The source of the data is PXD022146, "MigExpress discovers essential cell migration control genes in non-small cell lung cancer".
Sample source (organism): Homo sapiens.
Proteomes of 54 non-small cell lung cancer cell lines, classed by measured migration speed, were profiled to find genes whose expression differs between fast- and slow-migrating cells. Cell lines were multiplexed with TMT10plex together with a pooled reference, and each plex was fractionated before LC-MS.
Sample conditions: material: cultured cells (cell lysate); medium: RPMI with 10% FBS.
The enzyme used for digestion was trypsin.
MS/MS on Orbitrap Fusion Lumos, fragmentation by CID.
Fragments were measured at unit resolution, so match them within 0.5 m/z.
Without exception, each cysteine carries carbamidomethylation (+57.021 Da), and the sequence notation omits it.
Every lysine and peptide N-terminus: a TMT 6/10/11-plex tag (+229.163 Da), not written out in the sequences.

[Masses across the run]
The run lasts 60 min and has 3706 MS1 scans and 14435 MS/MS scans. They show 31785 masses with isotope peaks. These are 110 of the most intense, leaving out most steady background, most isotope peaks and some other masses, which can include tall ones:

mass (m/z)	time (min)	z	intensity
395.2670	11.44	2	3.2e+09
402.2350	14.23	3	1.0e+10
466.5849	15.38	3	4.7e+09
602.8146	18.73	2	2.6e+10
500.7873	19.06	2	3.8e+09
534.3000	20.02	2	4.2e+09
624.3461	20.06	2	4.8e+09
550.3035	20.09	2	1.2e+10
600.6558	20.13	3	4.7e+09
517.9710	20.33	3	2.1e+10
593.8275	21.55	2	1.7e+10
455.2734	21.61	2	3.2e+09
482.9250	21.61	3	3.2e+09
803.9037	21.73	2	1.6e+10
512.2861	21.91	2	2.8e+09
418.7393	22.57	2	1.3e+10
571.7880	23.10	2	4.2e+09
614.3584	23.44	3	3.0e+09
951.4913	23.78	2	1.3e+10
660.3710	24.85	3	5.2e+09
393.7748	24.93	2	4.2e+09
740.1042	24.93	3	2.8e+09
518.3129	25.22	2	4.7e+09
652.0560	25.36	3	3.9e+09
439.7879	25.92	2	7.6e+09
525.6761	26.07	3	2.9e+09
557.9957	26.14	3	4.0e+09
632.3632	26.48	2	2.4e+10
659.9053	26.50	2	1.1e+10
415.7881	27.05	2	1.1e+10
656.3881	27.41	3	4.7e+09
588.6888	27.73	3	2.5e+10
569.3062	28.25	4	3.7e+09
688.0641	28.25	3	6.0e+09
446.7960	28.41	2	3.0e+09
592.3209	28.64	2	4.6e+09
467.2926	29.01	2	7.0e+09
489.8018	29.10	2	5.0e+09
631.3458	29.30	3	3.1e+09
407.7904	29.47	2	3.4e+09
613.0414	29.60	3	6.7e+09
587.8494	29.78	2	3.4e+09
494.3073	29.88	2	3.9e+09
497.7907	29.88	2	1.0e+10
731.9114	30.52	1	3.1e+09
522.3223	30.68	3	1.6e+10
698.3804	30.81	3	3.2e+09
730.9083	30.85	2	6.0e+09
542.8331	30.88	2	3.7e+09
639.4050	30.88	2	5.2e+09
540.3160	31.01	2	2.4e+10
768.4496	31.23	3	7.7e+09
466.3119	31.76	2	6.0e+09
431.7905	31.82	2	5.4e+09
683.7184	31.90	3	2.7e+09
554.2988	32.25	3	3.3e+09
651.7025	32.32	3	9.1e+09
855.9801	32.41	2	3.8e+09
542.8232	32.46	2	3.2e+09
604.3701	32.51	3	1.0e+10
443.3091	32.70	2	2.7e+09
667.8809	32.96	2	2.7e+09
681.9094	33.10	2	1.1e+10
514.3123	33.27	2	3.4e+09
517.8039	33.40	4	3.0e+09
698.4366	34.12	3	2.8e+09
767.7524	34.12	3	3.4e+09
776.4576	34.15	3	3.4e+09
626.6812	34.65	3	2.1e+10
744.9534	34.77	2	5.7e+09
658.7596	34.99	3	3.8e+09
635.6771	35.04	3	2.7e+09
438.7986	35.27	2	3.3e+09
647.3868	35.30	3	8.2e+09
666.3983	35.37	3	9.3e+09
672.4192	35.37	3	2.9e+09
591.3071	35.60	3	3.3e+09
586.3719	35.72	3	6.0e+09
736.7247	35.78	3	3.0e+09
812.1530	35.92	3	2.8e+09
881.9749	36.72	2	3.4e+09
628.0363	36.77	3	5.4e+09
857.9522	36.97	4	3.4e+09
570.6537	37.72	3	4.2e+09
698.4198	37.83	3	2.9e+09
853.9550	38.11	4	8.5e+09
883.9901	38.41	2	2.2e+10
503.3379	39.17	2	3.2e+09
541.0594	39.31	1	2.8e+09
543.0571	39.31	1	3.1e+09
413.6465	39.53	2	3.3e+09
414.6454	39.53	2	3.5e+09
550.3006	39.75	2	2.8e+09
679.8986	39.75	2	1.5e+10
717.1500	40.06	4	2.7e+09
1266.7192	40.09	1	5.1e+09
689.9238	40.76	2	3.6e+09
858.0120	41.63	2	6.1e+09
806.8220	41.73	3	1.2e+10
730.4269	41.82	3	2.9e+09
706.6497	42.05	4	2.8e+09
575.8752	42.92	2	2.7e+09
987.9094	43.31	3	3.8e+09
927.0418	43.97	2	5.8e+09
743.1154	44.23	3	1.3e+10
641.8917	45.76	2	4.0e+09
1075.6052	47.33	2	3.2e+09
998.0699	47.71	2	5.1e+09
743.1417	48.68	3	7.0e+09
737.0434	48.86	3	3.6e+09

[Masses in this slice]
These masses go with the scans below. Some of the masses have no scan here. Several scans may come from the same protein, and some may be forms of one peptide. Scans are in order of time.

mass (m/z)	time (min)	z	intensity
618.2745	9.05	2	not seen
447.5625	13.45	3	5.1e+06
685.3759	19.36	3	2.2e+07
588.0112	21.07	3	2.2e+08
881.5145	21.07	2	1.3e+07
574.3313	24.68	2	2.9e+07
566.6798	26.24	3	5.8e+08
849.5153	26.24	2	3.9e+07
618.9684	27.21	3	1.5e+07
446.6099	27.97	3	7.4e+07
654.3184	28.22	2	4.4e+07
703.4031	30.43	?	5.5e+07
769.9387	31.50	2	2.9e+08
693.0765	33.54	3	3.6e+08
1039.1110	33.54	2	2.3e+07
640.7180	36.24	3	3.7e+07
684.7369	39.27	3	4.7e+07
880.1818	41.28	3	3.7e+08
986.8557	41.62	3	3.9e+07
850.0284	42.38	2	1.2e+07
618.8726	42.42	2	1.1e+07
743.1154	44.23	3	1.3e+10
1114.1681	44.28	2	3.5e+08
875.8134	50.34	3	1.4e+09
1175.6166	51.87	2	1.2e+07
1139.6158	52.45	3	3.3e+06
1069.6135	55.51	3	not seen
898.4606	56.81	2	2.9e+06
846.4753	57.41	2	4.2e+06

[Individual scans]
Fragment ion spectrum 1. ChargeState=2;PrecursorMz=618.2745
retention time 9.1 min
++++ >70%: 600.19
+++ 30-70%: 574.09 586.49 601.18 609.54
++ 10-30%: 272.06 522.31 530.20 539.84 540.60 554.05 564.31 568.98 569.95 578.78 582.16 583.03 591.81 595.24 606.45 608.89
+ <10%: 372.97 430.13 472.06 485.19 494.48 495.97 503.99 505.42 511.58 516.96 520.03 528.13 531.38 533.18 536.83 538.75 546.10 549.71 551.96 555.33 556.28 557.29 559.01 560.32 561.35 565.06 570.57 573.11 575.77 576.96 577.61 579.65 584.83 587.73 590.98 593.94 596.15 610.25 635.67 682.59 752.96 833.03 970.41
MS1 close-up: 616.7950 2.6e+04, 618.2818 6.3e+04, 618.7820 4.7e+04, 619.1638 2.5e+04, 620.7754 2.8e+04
Peptide call: no confident match

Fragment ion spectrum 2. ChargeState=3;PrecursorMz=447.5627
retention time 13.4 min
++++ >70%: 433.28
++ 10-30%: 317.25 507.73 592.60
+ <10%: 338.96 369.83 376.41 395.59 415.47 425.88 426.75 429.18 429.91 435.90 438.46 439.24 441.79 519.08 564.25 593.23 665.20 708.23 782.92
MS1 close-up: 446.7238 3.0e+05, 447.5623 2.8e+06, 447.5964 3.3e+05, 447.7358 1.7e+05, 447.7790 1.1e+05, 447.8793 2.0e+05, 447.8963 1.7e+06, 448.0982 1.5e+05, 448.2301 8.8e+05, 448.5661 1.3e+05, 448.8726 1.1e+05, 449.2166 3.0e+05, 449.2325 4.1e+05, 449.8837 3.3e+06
Peptide call: none found

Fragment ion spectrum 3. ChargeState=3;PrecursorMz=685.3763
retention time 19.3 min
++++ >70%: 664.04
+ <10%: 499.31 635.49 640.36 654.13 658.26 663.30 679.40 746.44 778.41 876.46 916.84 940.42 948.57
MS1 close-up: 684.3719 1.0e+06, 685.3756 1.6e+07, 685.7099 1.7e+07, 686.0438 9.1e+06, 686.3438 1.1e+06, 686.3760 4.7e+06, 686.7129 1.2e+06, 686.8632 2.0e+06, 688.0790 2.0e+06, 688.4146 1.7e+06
Peptide call: AERPGLQNM[+15.9949]ELAPVQR (90%)
Ions assigned:
ion	m/z
y11²⁺	658.26
b12²⁺	778.41

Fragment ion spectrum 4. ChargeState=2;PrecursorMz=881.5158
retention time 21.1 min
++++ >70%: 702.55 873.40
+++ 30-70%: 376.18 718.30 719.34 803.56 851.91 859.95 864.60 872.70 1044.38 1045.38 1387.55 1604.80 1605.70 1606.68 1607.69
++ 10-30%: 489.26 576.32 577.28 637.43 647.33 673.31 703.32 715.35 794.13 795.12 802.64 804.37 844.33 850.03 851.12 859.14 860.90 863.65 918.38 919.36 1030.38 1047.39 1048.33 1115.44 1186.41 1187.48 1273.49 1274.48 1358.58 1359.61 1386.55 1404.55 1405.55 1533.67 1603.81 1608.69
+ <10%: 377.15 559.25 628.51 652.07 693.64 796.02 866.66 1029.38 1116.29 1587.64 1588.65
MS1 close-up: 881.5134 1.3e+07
Peptide call: ETVREAEAASIK (99%)
Ions assigned:
ion	m/z
y1	376.18
y1 isotope	377.15
y2	489.26
y3	576.32
y3 isotope	577.28
b10²⁺	637.43
y4	647.33
y10²⁺	652.07
y11²⁺	702.55
b4	715.35
y5	718.30
b5	844.33
parent-H2O²⁺	872.70
parent-NH3²⁺	873.40
y7	918.38
y7 isotope	919.36
y8-NH3	1030.38
b7	1044.38
y8	1047.39
b8	1115.44
b8 isotope	1116.29
b9	1186.41
b9 isotope	1187.48
b10	1273.49
a11	1358.58
b11	1386.55

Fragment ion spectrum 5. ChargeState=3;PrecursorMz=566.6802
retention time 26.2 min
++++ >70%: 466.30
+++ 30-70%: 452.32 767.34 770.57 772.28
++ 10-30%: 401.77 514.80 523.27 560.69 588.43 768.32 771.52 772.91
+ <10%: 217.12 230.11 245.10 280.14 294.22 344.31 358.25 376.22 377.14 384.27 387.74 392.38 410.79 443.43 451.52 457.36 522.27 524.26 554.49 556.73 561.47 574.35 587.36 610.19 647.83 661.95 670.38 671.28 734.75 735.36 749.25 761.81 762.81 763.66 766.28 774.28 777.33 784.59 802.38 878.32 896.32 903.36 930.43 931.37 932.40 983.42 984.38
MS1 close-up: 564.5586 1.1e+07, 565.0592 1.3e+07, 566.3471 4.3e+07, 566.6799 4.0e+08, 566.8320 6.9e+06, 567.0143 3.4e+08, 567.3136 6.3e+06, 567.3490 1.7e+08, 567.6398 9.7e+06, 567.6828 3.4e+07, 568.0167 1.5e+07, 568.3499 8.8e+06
Peptide call: KQSEPFFK (99%)
Ions assigned:
ion	m/z
b1²⁺	294.22
y1	376.22
y1 isotope	377.14
y4²⁺	384.27
b3²⁺	401.77
b4-H2O²⁺	457.36
b4²⁺	466.30
b5²⁺	514.80
y2	523.27
y2 isotope	524.26
parent-H2O³⁺	560.69
b1	587.36
b6²⁺	588.43
b7²⁺	661.95
y3	670.38
y3 isotope	671.28
y4	767.34
y4 isotope	768.32
y5	896.32
b4	931.37
b4 isotope	932.40
y6	983.42
y6 isotope	984.38

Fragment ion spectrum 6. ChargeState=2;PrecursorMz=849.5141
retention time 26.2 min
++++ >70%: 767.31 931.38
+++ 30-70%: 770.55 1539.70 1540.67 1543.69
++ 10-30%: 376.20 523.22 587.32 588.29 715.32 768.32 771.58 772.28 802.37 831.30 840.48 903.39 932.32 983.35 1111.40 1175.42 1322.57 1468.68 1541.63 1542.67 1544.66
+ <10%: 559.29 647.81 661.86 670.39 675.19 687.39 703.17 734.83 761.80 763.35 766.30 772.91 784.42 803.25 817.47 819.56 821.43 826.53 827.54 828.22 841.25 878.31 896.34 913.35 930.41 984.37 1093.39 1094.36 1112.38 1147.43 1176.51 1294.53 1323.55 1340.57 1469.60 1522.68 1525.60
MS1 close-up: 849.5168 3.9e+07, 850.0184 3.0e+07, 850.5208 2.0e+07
The same neutral mass as scan 5, in a different charge state and at about the same time. Recurring here: scan 5's b1, b4, y1, y2, y3, y4, y5 and y6.
Peptide call: KQSEPFFK (99%)
Ions assigned:
ion	m/z
y1	376.20
y2	523.22
a1	559.29
b1	587.32
b1 isotope	588.29
y3	670.39
a2	687.39
b2	715.32
y4	767.31
y4 isotope	768.32
b3-H2O	784.42
b3	802.37
b3 isotope	803.25
parent-H2O²⁺	840.48
y5-H2O	878.31
y5	896.34
a4	903.39
b4-H2O	913.35
b4	931.38
b4 isotope	932.32
y6	983.35
y6 isotope	984.37
y7-H2O	1093.39
y7-NH3	1094.36
y7	1111.40
y7 isotope	1112.38
b6	1175.42
b6 isotope	1176.51
a7	1294.53
b7	1322.57
b7 isotope	1323.55

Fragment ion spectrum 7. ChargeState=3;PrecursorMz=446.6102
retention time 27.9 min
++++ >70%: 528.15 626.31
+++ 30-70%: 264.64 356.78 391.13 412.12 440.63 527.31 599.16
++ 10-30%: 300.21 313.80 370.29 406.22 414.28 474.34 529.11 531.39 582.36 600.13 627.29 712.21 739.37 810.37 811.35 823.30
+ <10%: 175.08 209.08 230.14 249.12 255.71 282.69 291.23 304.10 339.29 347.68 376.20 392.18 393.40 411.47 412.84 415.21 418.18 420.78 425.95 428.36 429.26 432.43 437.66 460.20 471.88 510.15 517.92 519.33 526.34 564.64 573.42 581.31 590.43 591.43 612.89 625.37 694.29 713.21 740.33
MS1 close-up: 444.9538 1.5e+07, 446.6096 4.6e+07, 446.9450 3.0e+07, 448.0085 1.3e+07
Peptide call: ALIVLAHSER (99%)
Ions assigned:
ion	m/z
y1	175.08
y4²⁺	264.64
y5²⁺	300.21
y2	304.10
b4²⁺	313.80
y6²⁺	356.78
b5²⁺	370.29
y3	391.13
y3 isotope	392.18
y7²⁺ or b6²⁺	406.22
b2	414.28
b2 isotope	415.21
parent-H2O³⁺	440.63
b7²⁺	474.34
b8²⁺	517.92
y9²⁺	519.33
b3	527.31
y4	528.15
y4 isotope	529.11
b9²⁺	582.36
y5	599.16
y5 isotope	600.13
b4	626.31
b4 isotope	627.29
y6-H2O	694.29
y6	712.21
y6 isotope	713.21
b5	739.37
b5 isotope	740.33
b6	810.37

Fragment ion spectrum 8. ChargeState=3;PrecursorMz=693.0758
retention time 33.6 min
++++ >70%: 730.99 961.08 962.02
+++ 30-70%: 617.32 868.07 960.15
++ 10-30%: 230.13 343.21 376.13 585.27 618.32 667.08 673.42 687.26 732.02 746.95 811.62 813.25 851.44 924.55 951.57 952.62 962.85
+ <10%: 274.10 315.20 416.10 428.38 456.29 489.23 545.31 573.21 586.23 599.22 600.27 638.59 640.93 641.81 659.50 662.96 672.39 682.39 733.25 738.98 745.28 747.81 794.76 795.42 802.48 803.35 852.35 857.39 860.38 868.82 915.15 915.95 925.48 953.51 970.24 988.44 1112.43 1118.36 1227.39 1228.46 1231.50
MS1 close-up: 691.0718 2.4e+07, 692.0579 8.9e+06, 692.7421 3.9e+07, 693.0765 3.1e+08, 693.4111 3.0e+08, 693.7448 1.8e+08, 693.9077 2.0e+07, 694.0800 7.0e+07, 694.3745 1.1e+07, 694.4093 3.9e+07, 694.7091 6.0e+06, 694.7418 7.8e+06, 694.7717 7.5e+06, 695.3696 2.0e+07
Peptide call: LIECGWKDQLK (99%)
Ions assigned:
ion	m/z
a1	315.20
b1	343.21
y1	376.13
b2	456.29
y2	489.23
y5²⁺	545.31
b3	585.27
b3 isotope	586.23
y3-NH3	600.27
y3	617.32
y3 isotope	618.32
y6²⁺	638.59
y7²⁺	667.08
b7²⁺	673.42
parent-H2O³⁺	687.26
b8²⁺	730.99
b4	745.28
y8²⁺	746.95
b9²⁺	795.42
b5 or y9-H2O²⁺	802.48
y9²⁺	811.62
b10²⁺	851.44
y10²⁺	868.07
b6	988.44

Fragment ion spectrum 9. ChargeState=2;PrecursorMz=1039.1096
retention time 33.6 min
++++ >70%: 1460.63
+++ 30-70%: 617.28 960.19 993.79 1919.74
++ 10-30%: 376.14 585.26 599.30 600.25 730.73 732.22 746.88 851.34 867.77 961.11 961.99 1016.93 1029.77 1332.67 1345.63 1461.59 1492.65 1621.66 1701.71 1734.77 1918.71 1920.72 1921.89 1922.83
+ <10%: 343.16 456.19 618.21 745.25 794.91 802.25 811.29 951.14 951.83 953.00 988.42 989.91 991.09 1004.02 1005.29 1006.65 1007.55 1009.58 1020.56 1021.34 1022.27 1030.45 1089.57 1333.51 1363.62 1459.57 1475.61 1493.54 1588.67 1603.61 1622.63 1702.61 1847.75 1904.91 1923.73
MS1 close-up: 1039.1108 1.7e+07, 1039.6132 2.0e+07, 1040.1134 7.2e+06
The same neutral mass as scan 8, in a different charge state and at about the same time. Shared peaks include scan 8's b6, b8²⁺, b10²⁺, y1, y3, y8²⁺, y9²⁺ and y10²⁺.
Peptide call: LIECGWKDQLK (99%)
Ions assigned:
ion	m/z
b1	343.16
y1	376.14
b2	456.19
b3	585.26
y3-H2O	599.30
y3	617.28
y3 isotope	618.21
b8²⁺	730.73
y4	732.22
b4	745.25
y8²⁺	746.88
b9²⁺	794.91
b5	802.25
y9²⁺	811.29
b10²⁺	851.34
y10²⁺	867.77
b6	988.42
parent-H2O²⁺	1029.77
y5	1089.57
y7	1332.67
y7 isotope	1333.51
b7	1345.63
b8	1460.63
b8 isotope	1461.59
y8-NH3	1475.61
y8	1492.65
y8 isotope	1493.54
b9	1588.67
y9-H2O	1603.61
y9	1621.66
y9 isotope	1622.63
b10	1701.71
b10 isotope	1702.61
y10	1734.77

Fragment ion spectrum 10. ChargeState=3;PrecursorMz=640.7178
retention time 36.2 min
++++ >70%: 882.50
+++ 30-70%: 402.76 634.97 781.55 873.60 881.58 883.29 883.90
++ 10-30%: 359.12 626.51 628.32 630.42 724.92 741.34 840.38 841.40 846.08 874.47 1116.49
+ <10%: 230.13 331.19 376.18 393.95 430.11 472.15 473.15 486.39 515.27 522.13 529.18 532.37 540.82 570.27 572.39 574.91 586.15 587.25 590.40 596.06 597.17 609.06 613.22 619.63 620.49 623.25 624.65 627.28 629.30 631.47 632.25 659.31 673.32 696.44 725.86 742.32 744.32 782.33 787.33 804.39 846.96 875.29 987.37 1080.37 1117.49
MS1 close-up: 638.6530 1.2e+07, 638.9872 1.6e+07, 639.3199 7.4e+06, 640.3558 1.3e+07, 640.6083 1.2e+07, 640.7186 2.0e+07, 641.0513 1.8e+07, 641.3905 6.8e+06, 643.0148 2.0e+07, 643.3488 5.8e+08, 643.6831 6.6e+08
Peptide call: ELGVLVFENSAKR (99%)
Ions assigned:
ion	m/z
a1	331.19
b1	359.12
y5²⁺	402.76
b2	472.15
b3	529.18
y7²⁺	540.82
y8²⁺	590.40
b4	628.32
b4 isotope	629.30
parent-H2O³⁺	634.97
b10²⁺	659.31
y4-NH3	673.32
y10²⁺	696.44
y11²⁺	724.92
b5	741.34
b5 isotope	742.32
y12²⁺	781.55
y5-NH3	787.33
y5	804.39
b6	840.38
b6 isotope	841.40
b12²⁺	873.60
b8	1116.49
b8 isotope	1117.49

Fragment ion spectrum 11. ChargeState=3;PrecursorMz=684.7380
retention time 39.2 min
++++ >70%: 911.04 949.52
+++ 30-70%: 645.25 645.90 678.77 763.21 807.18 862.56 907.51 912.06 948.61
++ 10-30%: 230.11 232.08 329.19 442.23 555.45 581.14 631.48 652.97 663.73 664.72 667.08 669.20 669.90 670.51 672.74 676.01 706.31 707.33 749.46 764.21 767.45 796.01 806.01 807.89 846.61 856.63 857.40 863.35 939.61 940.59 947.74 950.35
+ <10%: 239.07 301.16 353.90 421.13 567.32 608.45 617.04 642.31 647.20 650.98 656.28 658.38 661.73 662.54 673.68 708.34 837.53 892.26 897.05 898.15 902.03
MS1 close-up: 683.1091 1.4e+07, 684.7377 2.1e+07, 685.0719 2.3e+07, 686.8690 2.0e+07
Peptide call: VILTFKEPFGTEGR (99%)
Ions assigned:
ion	m/z
y2	232.08
a1	301.16
b1	329.19
b2	442.23
b3	555.45
b6²⁺	581.14
b7²⁺	645.25
b4	656.28
parent-H2O³⁺	678.77
y11²⁺	749.46
y7	763.21
y7 isotope	764.21
b9²⁺	767.45
b10²⁺	796.01
y12²⁺	806.01
b11-H2O²⁺	837.53
b11²⁺	846.61
y13²⁺	862.56
y8	892.26
b12-H2O²⁺	902.03
b12²⁺	911.04
b13²⁺	939.61

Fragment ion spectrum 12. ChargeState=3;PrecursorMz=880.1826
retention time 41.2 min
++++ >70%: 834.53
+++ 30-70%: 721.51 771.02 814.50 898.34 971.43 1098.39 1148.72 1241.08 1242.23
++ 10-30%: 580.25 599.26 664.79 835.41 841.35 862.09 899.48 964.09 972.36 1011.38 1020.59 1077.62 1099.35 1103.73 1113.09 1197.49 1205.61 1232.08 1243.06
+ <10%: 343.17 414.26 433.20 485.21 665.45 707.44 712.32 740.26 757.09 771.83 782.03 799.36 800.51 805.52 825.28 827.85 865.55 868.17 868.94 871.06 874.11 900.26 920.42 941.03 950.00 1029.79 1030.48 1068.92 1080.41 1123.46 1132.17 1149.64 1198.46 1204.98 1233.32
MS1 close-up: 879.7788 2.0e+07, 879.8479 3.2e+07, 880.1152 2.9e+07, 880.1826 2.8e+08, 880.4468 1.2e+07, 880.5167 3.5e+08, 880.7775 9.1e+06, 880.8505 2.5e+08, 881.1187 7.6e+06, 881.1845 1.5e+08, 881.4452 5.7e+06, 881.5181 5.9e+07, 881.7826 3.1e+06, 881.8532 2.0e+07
Peptide call: LAANISGDKLVSLGTCFGK (99%)
Ions assigned:
ion	m/z
b1	343.17
b2	414.26
y2	433.20
b3	485.21
y3	580.25
b4	599.26
b9²⁺	664.79
b5	712.32
b10²⁺	721.51
y4	740.26
b11²⁺	771.02
b6	799.36
b12-H2O²⁺	805.52
b12²⁺	814.50
y11²⁺	834.53
y5	841.35
b13-H2O²⁺	862.09
b13²⁺	871.06
parent-H2O³⁺	874.11
y6	898.34
y13²⁺	920.42
b15-H2O²⁺	941.03
b15²⁺	950.00
y14²⁺	964.09
b8	971.43
b8 isotope	972.36
y7	1011.38
y15²⁺	1020.59
b16²⁺	1030.48
y16²⁺	1077.62
y8-H2O	1080.41
y8	1098.39
y8 isotope	1099.35
b17²⁺	1103.73
y17²⁺	1113.09
b18²⁺	1132.17
y18²⁺	1148.72
y9	1197.49
y9 isotope	1198.46

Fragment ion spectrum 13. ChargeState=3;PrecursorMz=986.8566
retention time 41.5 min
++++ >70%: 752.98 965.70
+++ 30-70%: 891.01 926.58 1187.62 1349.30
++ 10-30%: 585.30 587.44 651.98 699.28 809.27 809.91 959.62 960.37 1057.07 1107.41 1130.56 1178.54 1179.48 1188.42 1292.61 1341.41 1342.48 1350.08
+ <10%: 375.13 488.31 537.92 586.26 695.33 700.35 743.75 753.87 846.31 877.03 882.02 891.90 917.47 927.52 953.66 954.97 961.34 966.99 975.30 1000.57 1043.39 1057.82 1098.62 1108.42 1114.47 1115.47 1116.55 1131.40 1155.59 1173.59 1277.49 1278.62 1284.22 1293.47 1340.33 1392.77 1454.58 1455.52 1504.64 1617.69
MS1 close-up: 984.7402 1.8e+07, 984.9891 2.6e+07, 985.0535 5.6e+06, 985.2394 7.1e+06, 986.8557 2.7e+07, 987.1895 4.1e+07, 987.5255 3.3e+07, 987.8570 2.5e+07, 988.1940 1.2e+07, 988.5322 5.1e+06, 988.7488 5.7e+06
Peptide call: KGW[+15.9949]EVVESDLYAM[+15.9949]NFNPIISR (40%)
Ions assigned:
ion	m/z
y3	375.13
b4²⁺ or y4	488.31
b5²⁺	537.92
y5	585.30
y5 isotope	586.26
b6²⁺ or b1	587.44
b7²⁺	651.98
b8²⁺	695.33
y6	699.28
y6 isotope	700.35
b9²⁺	752.98
b10²⁺	809.91
y7 or b3	846.31
b11-H2O²⁺	882.02
b11²⁺	891.01
b12-H2O²⁺	917.47
b12²⁺	926.58
y8	960.37
y8 isotope	961.34
b4	975.30
y18²⁺ or b14²⁺	1057.07
y9	1107.41
y9 isotope	1108.42
b15²⁺	1130.56
b6-H2O	1155.59
b6	1173.59
y10 or b16-H2O²⁺	1178.54
b16²⁺	1187.62
b18²⁺	1292.61
y11	1341.41
y11 isotope	1342.48
b19²⁺	1349.30
b20²⁺	1392.77
y12	1454.58
y12 isotope	1455.52
b9	1504.64
b10	1617.69

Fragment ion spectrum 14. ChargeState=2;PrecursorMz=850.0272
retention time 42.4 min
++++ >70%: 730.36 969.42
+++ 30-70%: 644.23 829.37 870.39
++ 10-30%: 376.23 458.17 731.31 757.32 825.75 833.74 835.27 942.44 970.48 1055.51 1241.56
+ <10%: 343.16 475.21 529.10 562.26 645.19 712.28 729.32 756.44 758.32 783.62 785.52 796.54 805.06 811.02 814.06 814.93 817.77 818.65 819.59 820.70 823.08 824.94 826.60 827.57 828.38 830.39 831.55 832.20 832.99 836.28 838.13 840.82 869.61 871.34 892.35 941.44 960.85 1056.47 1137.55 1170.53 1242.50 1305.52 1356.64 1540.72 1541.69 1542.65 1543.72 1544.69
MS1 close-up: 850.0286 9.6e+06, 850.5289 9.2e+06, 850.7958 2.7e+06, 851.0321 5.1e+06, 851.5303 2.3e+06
Peptide call: LDADLLVPASVK (99%)
Ions assigned:
ion	m/z
b1	343.16
y1	376.23
b2	458.17
y2	475.21
b3	529.10
y3	562.26
b4	644.23
b4 isotope	645.19
y5-H2O	712.28
a5	729.32
y5	730.36
y5 isotope	731.31
b5	757.32
b5 isotope	758.32
y6	829.37
y6 isotope	830.39
b6	870.39
b6 isotope	871.34
a7	941.44
y7	942.44
b7	969.42
b7 isotope	970.48
y8	1055.51
y8 isotope	1056.47
b9	1137.55
y9	1170.53
y10	1241.56
y10 isotope	1242.50
y11	1356.64

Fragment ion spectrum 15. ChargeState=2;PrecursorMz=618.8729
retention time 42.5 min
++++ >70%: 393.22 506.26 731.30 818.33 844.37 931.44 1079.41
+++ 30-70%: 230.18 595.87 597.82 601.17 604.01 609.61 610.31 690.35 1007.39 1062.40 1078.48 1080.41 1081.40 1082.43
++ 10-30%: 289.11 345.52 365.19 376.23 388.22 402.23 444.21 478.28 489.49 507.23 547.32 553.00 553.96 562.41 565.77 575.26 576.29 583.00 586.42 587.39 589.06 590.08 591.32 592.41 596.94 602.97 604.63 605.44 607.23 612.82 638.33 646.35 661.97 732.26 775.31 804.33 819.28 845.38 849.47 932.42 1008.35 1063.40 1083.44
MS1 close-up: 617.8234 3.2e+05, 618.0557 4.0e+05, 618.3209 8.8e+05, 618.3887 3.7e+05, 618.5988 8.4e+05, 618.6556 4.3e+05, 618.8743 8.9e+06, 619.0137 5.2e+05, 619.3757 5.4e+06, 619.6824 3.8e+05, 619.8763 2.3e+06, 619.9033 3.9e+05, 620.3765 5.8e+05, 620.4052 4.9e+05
Peptide call: YIIAQLMR (99%)
Ions assigned:
ion	m/z
a1	365.19
b1	393.22
a2	478.28
b2	506.26
b2 isotope	507.23
y4	547.32
a3	591.32
parent-H2O²⁺	609.61
b4	690.35
y6	731.30
y6 isotope	732.26
b5	818.33
b5 isotope	819.28
y7	844.37
y7 isotope	845.38
b6	931.44
b6 isotope	932.42
b7	1062.40
b7 isotope	1063.40

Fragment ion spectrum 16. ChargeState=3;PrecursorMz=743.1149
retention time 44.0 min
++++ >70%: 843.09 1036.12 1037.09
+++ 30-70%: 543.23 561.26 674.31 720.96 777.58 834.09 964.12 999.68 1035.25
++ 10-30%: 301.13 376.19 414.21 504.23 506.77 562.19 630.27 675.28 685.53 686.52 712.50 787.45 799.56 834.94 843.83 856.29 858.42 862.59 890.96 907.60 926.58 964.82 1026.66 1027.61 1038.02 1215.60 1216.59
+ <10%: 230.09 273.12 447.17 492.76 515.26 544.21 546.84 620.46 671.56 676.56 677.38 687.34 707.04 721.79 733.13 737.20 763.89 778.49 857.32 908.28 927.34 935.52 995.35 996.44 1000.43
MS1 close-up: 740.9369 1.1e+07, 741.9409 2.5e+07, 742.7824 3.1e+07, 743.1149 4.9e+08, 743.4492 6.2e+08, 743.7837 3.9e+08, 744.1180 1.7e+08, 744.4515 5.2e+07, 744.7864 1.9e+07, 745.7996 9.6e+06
Peptide call: ALESPERPFLAILGGAK (99%)
Ions assigned:
ion	m/z
a1	273.12
b1	301.13
y1	376.19
b2	414.21
y2	447.17
y3	504.23
b7²⁺	506.77
a3	515.26
b3	543.23
y4	561.26
y4 isotope	562.19
b4	630.27
y5	674.31
y5 isotope	675.28
b10²⁺	685.53
y11²⁺	686.52
b11²⁺	720.96
parent-H2O³⁺	737.20
b12²⁺	777.58
y6	787.45
y13²⁺	799.56
b13²⁺	834.09
y14²⁺	843.09
b6	856.29
b6 isotope	857.32
y7	858.42
b14²⁺	862.59
b15²⁺	890.96
y15²⁺	907.60
b16²⁺	926.58
y16²⁺	964.12
b7-NH3	995.35
b7-NH3 isotope	996.44
y10	1215.60
y10 isotope	1216.59

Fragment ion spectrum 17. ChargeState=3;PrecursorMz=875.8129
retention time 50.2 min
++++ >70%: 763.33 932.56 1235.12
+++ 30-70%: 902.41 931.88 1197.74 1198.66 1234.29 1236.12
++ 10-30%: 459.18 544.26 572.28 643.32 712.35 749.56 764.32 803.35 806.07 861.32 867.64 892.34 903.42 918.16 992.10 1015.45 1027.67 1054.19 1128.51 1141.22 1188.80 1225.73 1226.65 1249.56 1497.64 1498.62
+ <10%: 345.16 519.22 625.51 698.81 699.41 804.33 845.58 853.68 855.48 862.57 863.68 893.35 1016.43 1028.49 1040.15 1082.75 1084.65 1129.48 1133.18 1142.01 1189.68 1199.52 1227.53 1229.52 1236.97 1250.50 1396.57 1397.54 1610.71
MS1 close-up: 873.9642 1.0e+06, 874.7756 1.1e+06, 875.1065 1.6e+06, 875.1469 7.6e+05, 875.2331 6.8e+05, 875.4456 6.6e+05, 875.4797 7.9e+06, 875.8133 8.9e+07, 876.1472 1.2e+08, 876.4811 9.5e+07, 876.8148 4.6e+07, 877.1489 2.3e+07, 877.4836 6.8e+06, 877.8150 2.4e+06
Compared with scan 11, this peptide measures about 573.22 Da heavier. Shared peaks include that scan's y7, y8, y11²⁺ and y12²⁺. Shifted by that mass, divided by the ion's charge: that scan's b1 to 902.41 (b6 here), b2 to 1015.45 (b7 here), b3 to 1128.51 (b8 here), b4 to 1229.52 (b9 here), b6²⁺ to 867.64 (b11²⁺ here).
Peptide call: DNIACVILTFKEPFGTEGR (99%)
Ions assigned:
ion	m/z
b1	345.16
b2	459.18
y5	519.22
a3	544.26
b3	572.28
y9²⁺	625.51
b4	643.32
y10²⁺	698.81
y11²⁺	749.56
y7	763.33
y7 isotope	764.32
b5	803.35
b5 isotope	804.33
y12²⁺	806.07
y13-H2O²⁺	853.68
b11²⁺	867.64
y8	892.34
y8 isotope	893.35
b6	902.41
b6 isotope	903.42
b12²⁺	931.88
y15²⁺	992.10
b7	1015.45
b7 isotope	1016.43
y16²⁺	1027.67
b14²⁺	1054.19
b15²⁺	1082.75
b8	1128.51
b8 isotope	1129.48
b16²⁺	1133.18
y18²⁺	1141.22
b17-H2O²⁺	1188.80
b17²⁺	1197.74
b18²⁺	1226.65
b9	1229.52
y9	1249.56
y9 isotope	1250.50
y10	1396.57
y10 isotope	1397.54
y11	1497.64
y11 isotope	1498.62
y12	1610.71

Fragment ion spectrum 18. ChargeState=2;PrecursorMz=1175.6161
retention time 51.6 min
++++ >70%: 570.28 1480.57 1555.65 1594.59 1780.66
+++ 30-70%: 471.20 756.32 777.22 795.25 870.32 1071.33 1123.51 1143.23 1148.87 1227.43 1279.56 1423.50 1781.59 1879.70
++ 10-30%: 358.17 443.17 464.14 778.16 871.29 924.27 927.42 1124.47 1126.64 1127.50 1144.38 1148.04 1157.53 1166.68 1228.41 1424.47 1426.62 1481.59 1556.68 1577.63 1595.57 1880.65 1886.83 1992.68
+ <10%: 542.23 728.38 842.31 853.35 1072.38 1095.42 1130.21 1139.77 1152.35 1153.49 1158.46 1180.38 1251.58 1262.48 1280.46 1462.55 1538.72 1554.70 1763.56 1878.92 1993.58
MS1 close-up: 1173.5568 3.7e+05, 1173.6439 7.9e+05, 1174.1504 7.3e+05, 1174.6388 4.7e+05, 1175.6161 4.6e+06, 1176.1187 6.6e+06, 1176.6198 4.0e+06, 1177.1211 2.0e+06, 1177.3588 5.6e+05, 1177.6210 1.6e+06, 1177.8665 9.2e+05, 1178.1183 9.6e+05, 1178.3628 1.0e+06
Peptide call: QIVWNGPVGVFEW[+15.9949]EAFAR (70%)
Ions assigned:
ion	m/z
b1	358.17
a2	443.17
y4	464.14
b2	471.20
a3	542.23
b3	570.28
a4	728.38
b4	756.32
y6-H2O	777.22
y6	795.25
a5	842.31
b5-NH3	853.35
b5	870.32
b5 isotope	871.29
y7	924.27
b6	927.42
y8	1071.33
y8 isotope	1072.38
a8	1095.42
b8	1123.51
b8 isotope	1124.47
y9-H2O	1152.35
parent-H2O²⁺	1166.68
b9	1180.38
y10	1227.43
y10 isotope	1228.41
a10	1251.58
b10-NH3	1262.48
b10	1279.56
b10 isotope	1280.46
y12	1423.50
y12 isotope	1424.47
b11	1426.62
y13-H2O	1462.55
y13	1480.57
y13 isotope	1481.59
b12-NH3	1538.72
b12	1555.65
b12 isotope	1556.68
y14-NH3	1577.63
y14	1594.59
y14 isotope	1595.57
y15	1780.66
y15 isotope	1781.59
y16	1879.70
y16 isotope	1880.65
b14	1886.83

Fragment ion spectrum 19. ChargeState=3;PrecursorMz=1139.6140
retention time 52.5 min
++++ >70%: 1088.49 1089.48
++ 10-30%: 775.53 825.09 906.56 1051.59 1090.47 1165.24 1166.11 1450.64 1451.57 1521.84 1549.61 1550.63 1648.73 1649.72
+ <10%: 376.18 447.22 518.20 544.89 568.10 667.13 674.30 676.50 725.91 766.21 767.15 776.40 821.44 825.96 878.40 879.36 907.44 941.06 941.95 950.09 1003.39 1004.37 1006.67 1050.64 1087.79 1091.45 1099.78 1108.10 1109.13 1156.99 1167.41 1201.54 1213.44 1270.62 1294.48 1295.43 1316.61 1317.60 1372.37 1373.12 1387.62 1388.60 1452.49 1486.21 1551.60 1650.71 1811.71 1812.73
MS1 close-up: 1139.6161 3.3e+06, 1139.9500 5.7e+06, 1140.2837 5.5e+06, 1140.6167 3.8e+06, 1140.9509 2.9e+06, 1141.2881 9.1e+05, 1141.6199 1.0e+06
Peptide call: ITENTSQYQGVVVYSMADIPLGFGVAAK (99%)
Ions assigned:
ion	m/z
y1	376.18
y2	447.22
y3	518.20
y9²⁺	544.89
y5	674.30
b11²⁺	725.91
b12²⁺	775.53
y6	821.44
b13²⁺	825.09
y7	878.40
y7 isotope	879.36
b14²⁺	906.56
b15²⁺	950.09
b7	1003.39
b7 isotope	1004.37
y9	1088.49
y9 isotope	1089.48
b19²⁺	1165.24
y10	1201.54
b20²⁺	1213.44
b9	1294.48
b9 isotope	1295.43
y11	1316.61
y12	1387.62
b11	1450.64
b11 isotope	1451.57
b26²⁺	1486.21
b12	1549.61
b13	1648.73
b13 isotope	1649.72
b14	1811.71
b14 isotope	1812.73

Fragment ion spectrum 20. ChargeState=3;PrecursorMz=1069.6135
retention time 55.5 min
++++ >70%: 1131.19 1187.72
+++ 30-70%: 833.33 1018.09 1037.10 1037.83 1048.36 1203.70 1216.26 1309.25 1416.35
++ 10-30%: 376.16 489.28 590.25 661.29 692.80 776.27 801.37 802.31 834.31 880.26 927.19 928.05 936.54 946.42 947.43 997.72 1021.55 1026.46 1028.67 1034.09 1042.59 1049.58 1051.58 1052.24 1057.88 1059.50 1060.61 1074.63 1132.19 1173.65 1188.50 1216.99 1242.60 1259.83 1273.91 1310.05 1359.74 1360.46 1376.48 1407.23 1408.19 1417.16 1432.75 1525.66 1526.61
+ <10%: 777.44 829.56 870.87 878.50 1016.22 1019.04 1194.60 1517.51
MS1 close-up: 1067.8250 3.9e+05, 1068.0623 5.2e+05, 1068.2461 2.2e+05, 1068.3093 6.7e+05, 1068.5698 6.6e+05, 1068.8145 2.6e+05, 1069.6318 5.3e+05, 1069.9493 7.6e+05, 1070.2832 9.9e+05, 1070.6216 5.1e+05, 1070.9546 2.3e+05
Peptide call: KIEFDSASGTYTLYLIIGDATLK (99%)
Ions assigned:
ion	m/z
y1	376.16
y2	489.28
y3	590.25
y4	661.29
y5	776.27
y5 isotope	777.44
a3	801.37
b11²⁺ or b3	829.56
y6	833.33
y6 isotope	834.31
b12-H2O²⁺	870.87
b12²⁺	880.26
y7	946.42
y7 isotope	947.43
b14²⁺	1018.09
y8-NH3	1042.59
y8	1059.50
b15²⁺	1074.63
b16²⁺	1131.19
b17²⁺	1187.72
b18²⁺	1216.26
b19²⁺	1273.91
b20²⁺	1309.25
b21²⁺	1359.74
b22-H2O²⁺	1407.23
b22²⁺	1416.35

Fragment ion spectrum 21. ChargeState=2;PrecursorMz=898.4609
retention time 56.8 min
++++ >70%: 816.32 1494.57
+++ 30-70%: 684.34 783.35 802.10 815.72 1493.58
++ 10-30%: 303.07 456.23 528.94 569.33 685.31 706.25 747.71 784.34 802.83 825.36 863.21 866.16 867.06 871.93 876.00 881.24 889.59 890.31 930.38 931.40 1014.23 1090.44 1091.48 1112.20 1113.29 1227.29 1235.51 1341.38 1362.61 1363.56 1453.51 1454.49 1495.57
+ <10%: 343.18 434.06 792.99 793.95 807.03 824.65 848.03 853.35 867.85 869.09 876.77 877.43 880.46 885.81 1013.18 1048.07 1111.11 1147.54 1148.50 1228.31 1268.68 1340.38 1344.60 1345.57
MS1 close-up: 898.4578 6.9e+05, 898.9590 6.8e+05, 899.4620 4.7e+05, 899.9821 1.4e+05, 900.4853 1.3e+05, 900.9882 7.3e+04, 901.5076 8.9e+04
Peptide call: LILDVFCGSQMHF (99%)
Ions assigned:
ion	m/z
y2	303.07
b1	343.18
y3	434.06
b2	456.23
b3	569.33
b4	684.34
b4 isotope	685.31
y6	706.25
b5	783.35
b5 isotope	784.34
b12²⁺	816.32
y7-H2O	848.03
y7	866.16
parent-H2O²⁺	889.59
b6	930.38
b6 isotope	931.40
y8	1013.18
b7	1090.44
y9	1112.20
b8	1147.54
b8 isotope	1148.50
y10	1227.29
y10 isotope	1228.31
y11	1340.38
b10-H2O	1344.60
b10-NH3	1345.57
b10	1362.61
b10 isotope	1363.56
y12	1453.51
y12 isotope	1454.49
b11	1493.58

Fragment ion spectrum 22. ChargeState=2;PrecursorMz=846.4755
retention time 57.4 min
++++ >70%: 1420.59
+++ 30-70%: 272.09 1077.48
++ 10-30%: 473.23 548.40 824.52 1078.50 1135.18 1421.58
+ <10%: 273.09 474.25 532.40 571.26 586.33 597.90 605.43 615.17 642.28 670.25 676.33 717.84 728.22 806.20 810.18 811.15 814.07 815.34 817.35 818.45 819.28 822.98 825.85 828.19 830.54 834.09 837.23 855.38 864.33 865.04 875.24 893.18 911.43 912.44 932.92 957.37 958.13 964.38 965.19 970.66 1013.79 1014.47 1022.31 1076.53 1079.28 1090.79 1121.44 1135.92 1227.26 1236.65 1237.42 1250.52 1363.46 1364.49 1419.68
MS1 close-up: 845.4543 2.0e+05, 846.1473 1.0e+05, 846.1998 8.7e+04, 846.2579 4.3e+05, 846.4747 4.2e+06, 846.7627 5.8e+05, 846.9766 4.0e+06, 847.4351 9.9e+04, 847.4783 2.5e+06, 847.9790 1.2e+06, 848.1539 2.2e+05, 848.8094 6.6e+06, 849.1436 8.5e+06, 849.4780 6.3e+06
Peptide call: VLEVFFIPMDPR (99%)
Ions assigned:
ion	m/z
y2	272.09
b3	571.26
y5	615.17
a4	642.28
b4	670.25
b5	817.35
y7	875.24
b6	964.38
b6 isotope	965.19
y8	1022.31
b7	1077.48
b7 isotope	1078.50
y9	1121.44
b10	1420.59
b10 isotope	1421.58

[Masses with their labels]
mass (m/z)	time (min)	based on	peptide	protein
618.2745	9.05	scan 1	unlabelled	-
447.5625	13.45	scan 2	unlabelled	-
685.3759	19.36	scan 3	AERPGLQNM[+15.9949]ELAPVQR	LLGL2
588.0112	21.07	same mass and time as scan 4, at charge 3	ETVREAEAASIK	VCL
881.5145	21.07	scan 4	ETVREAEAASIK	VCL
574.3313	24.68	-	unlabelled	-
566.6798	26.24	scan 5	KQSEPFFK	G6PD
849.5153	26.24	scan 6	KQSEPFFK	G6PD
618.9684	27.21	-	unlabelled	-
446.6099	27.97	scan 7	ALIVLAHSER	NQO1
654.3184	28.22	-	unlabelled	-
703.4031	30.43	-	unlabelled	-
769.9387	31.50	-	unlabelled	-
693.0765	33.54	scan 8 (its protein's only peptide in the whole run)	LIECGWKDQLK	ENY2 (rests on one peptide)
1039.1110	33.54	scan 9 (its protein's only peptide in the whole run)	LIECGWKDQLK	ENY2 (rests on one peptide)
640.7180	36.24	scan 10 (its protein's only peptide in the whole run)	ELGVLVFENSAKR	GTF2H4 (rests on one peptide)
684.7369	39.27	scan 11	VILTFKEPFGTEGR	G6PD
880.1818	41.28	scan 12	LAANISGDKLVSLGTCFGK	NIP7
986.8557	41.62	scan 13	KGW[+15.9949]EVVESDLYAM[+15.9949]NFNPIISR (only a guess)	NQO1, if the peptide is right
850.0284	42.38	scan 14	LDADLLVPASVK	PHIP
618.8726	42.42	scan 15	YIIAQLMR	RIGI
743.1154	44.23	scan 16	ALESPERPFLAILGGAK	PGK1
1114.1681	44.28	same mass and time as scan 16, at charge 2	ALESPERPFLAILGGAK	PGK1
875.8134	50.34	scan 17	DNIACVILTFKEPFGTEGR	G6PD
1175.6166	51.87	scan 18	QIVWNGPVGVFEW[+15.9949]EAFAR (uncertain)	PGK1, if the peptide is right
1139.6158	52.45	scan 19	ITENTSQYQGVVVYSMADIPLGFGVAAK	NIP7
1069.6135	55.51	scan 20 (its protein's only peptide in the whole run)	KIEFDSASGTYTLYLIIGDATLK	RPN2 (rests on one peptide)
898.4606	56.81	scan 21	LILDVFCGSQMHF	G6PD
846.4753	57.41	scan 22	VLEVFFIPMDPR	USP11

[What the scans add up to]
- Scans 5, 6, 11, 17 and 21: 4 peptides of Glucose-6-phosphate 1-dehydrogenase (G6PD, P11413). These scans cover residues 82-89, 228-246 and 440-452 of its 515 residues.
- Scans 12 and 19: 2 peptides of 60S ribosome subunit biogenesis protein NIP7 homolog (NIP7, Q9Y221). These scans cover residues 54-72 and 121-148 of its 180 residues.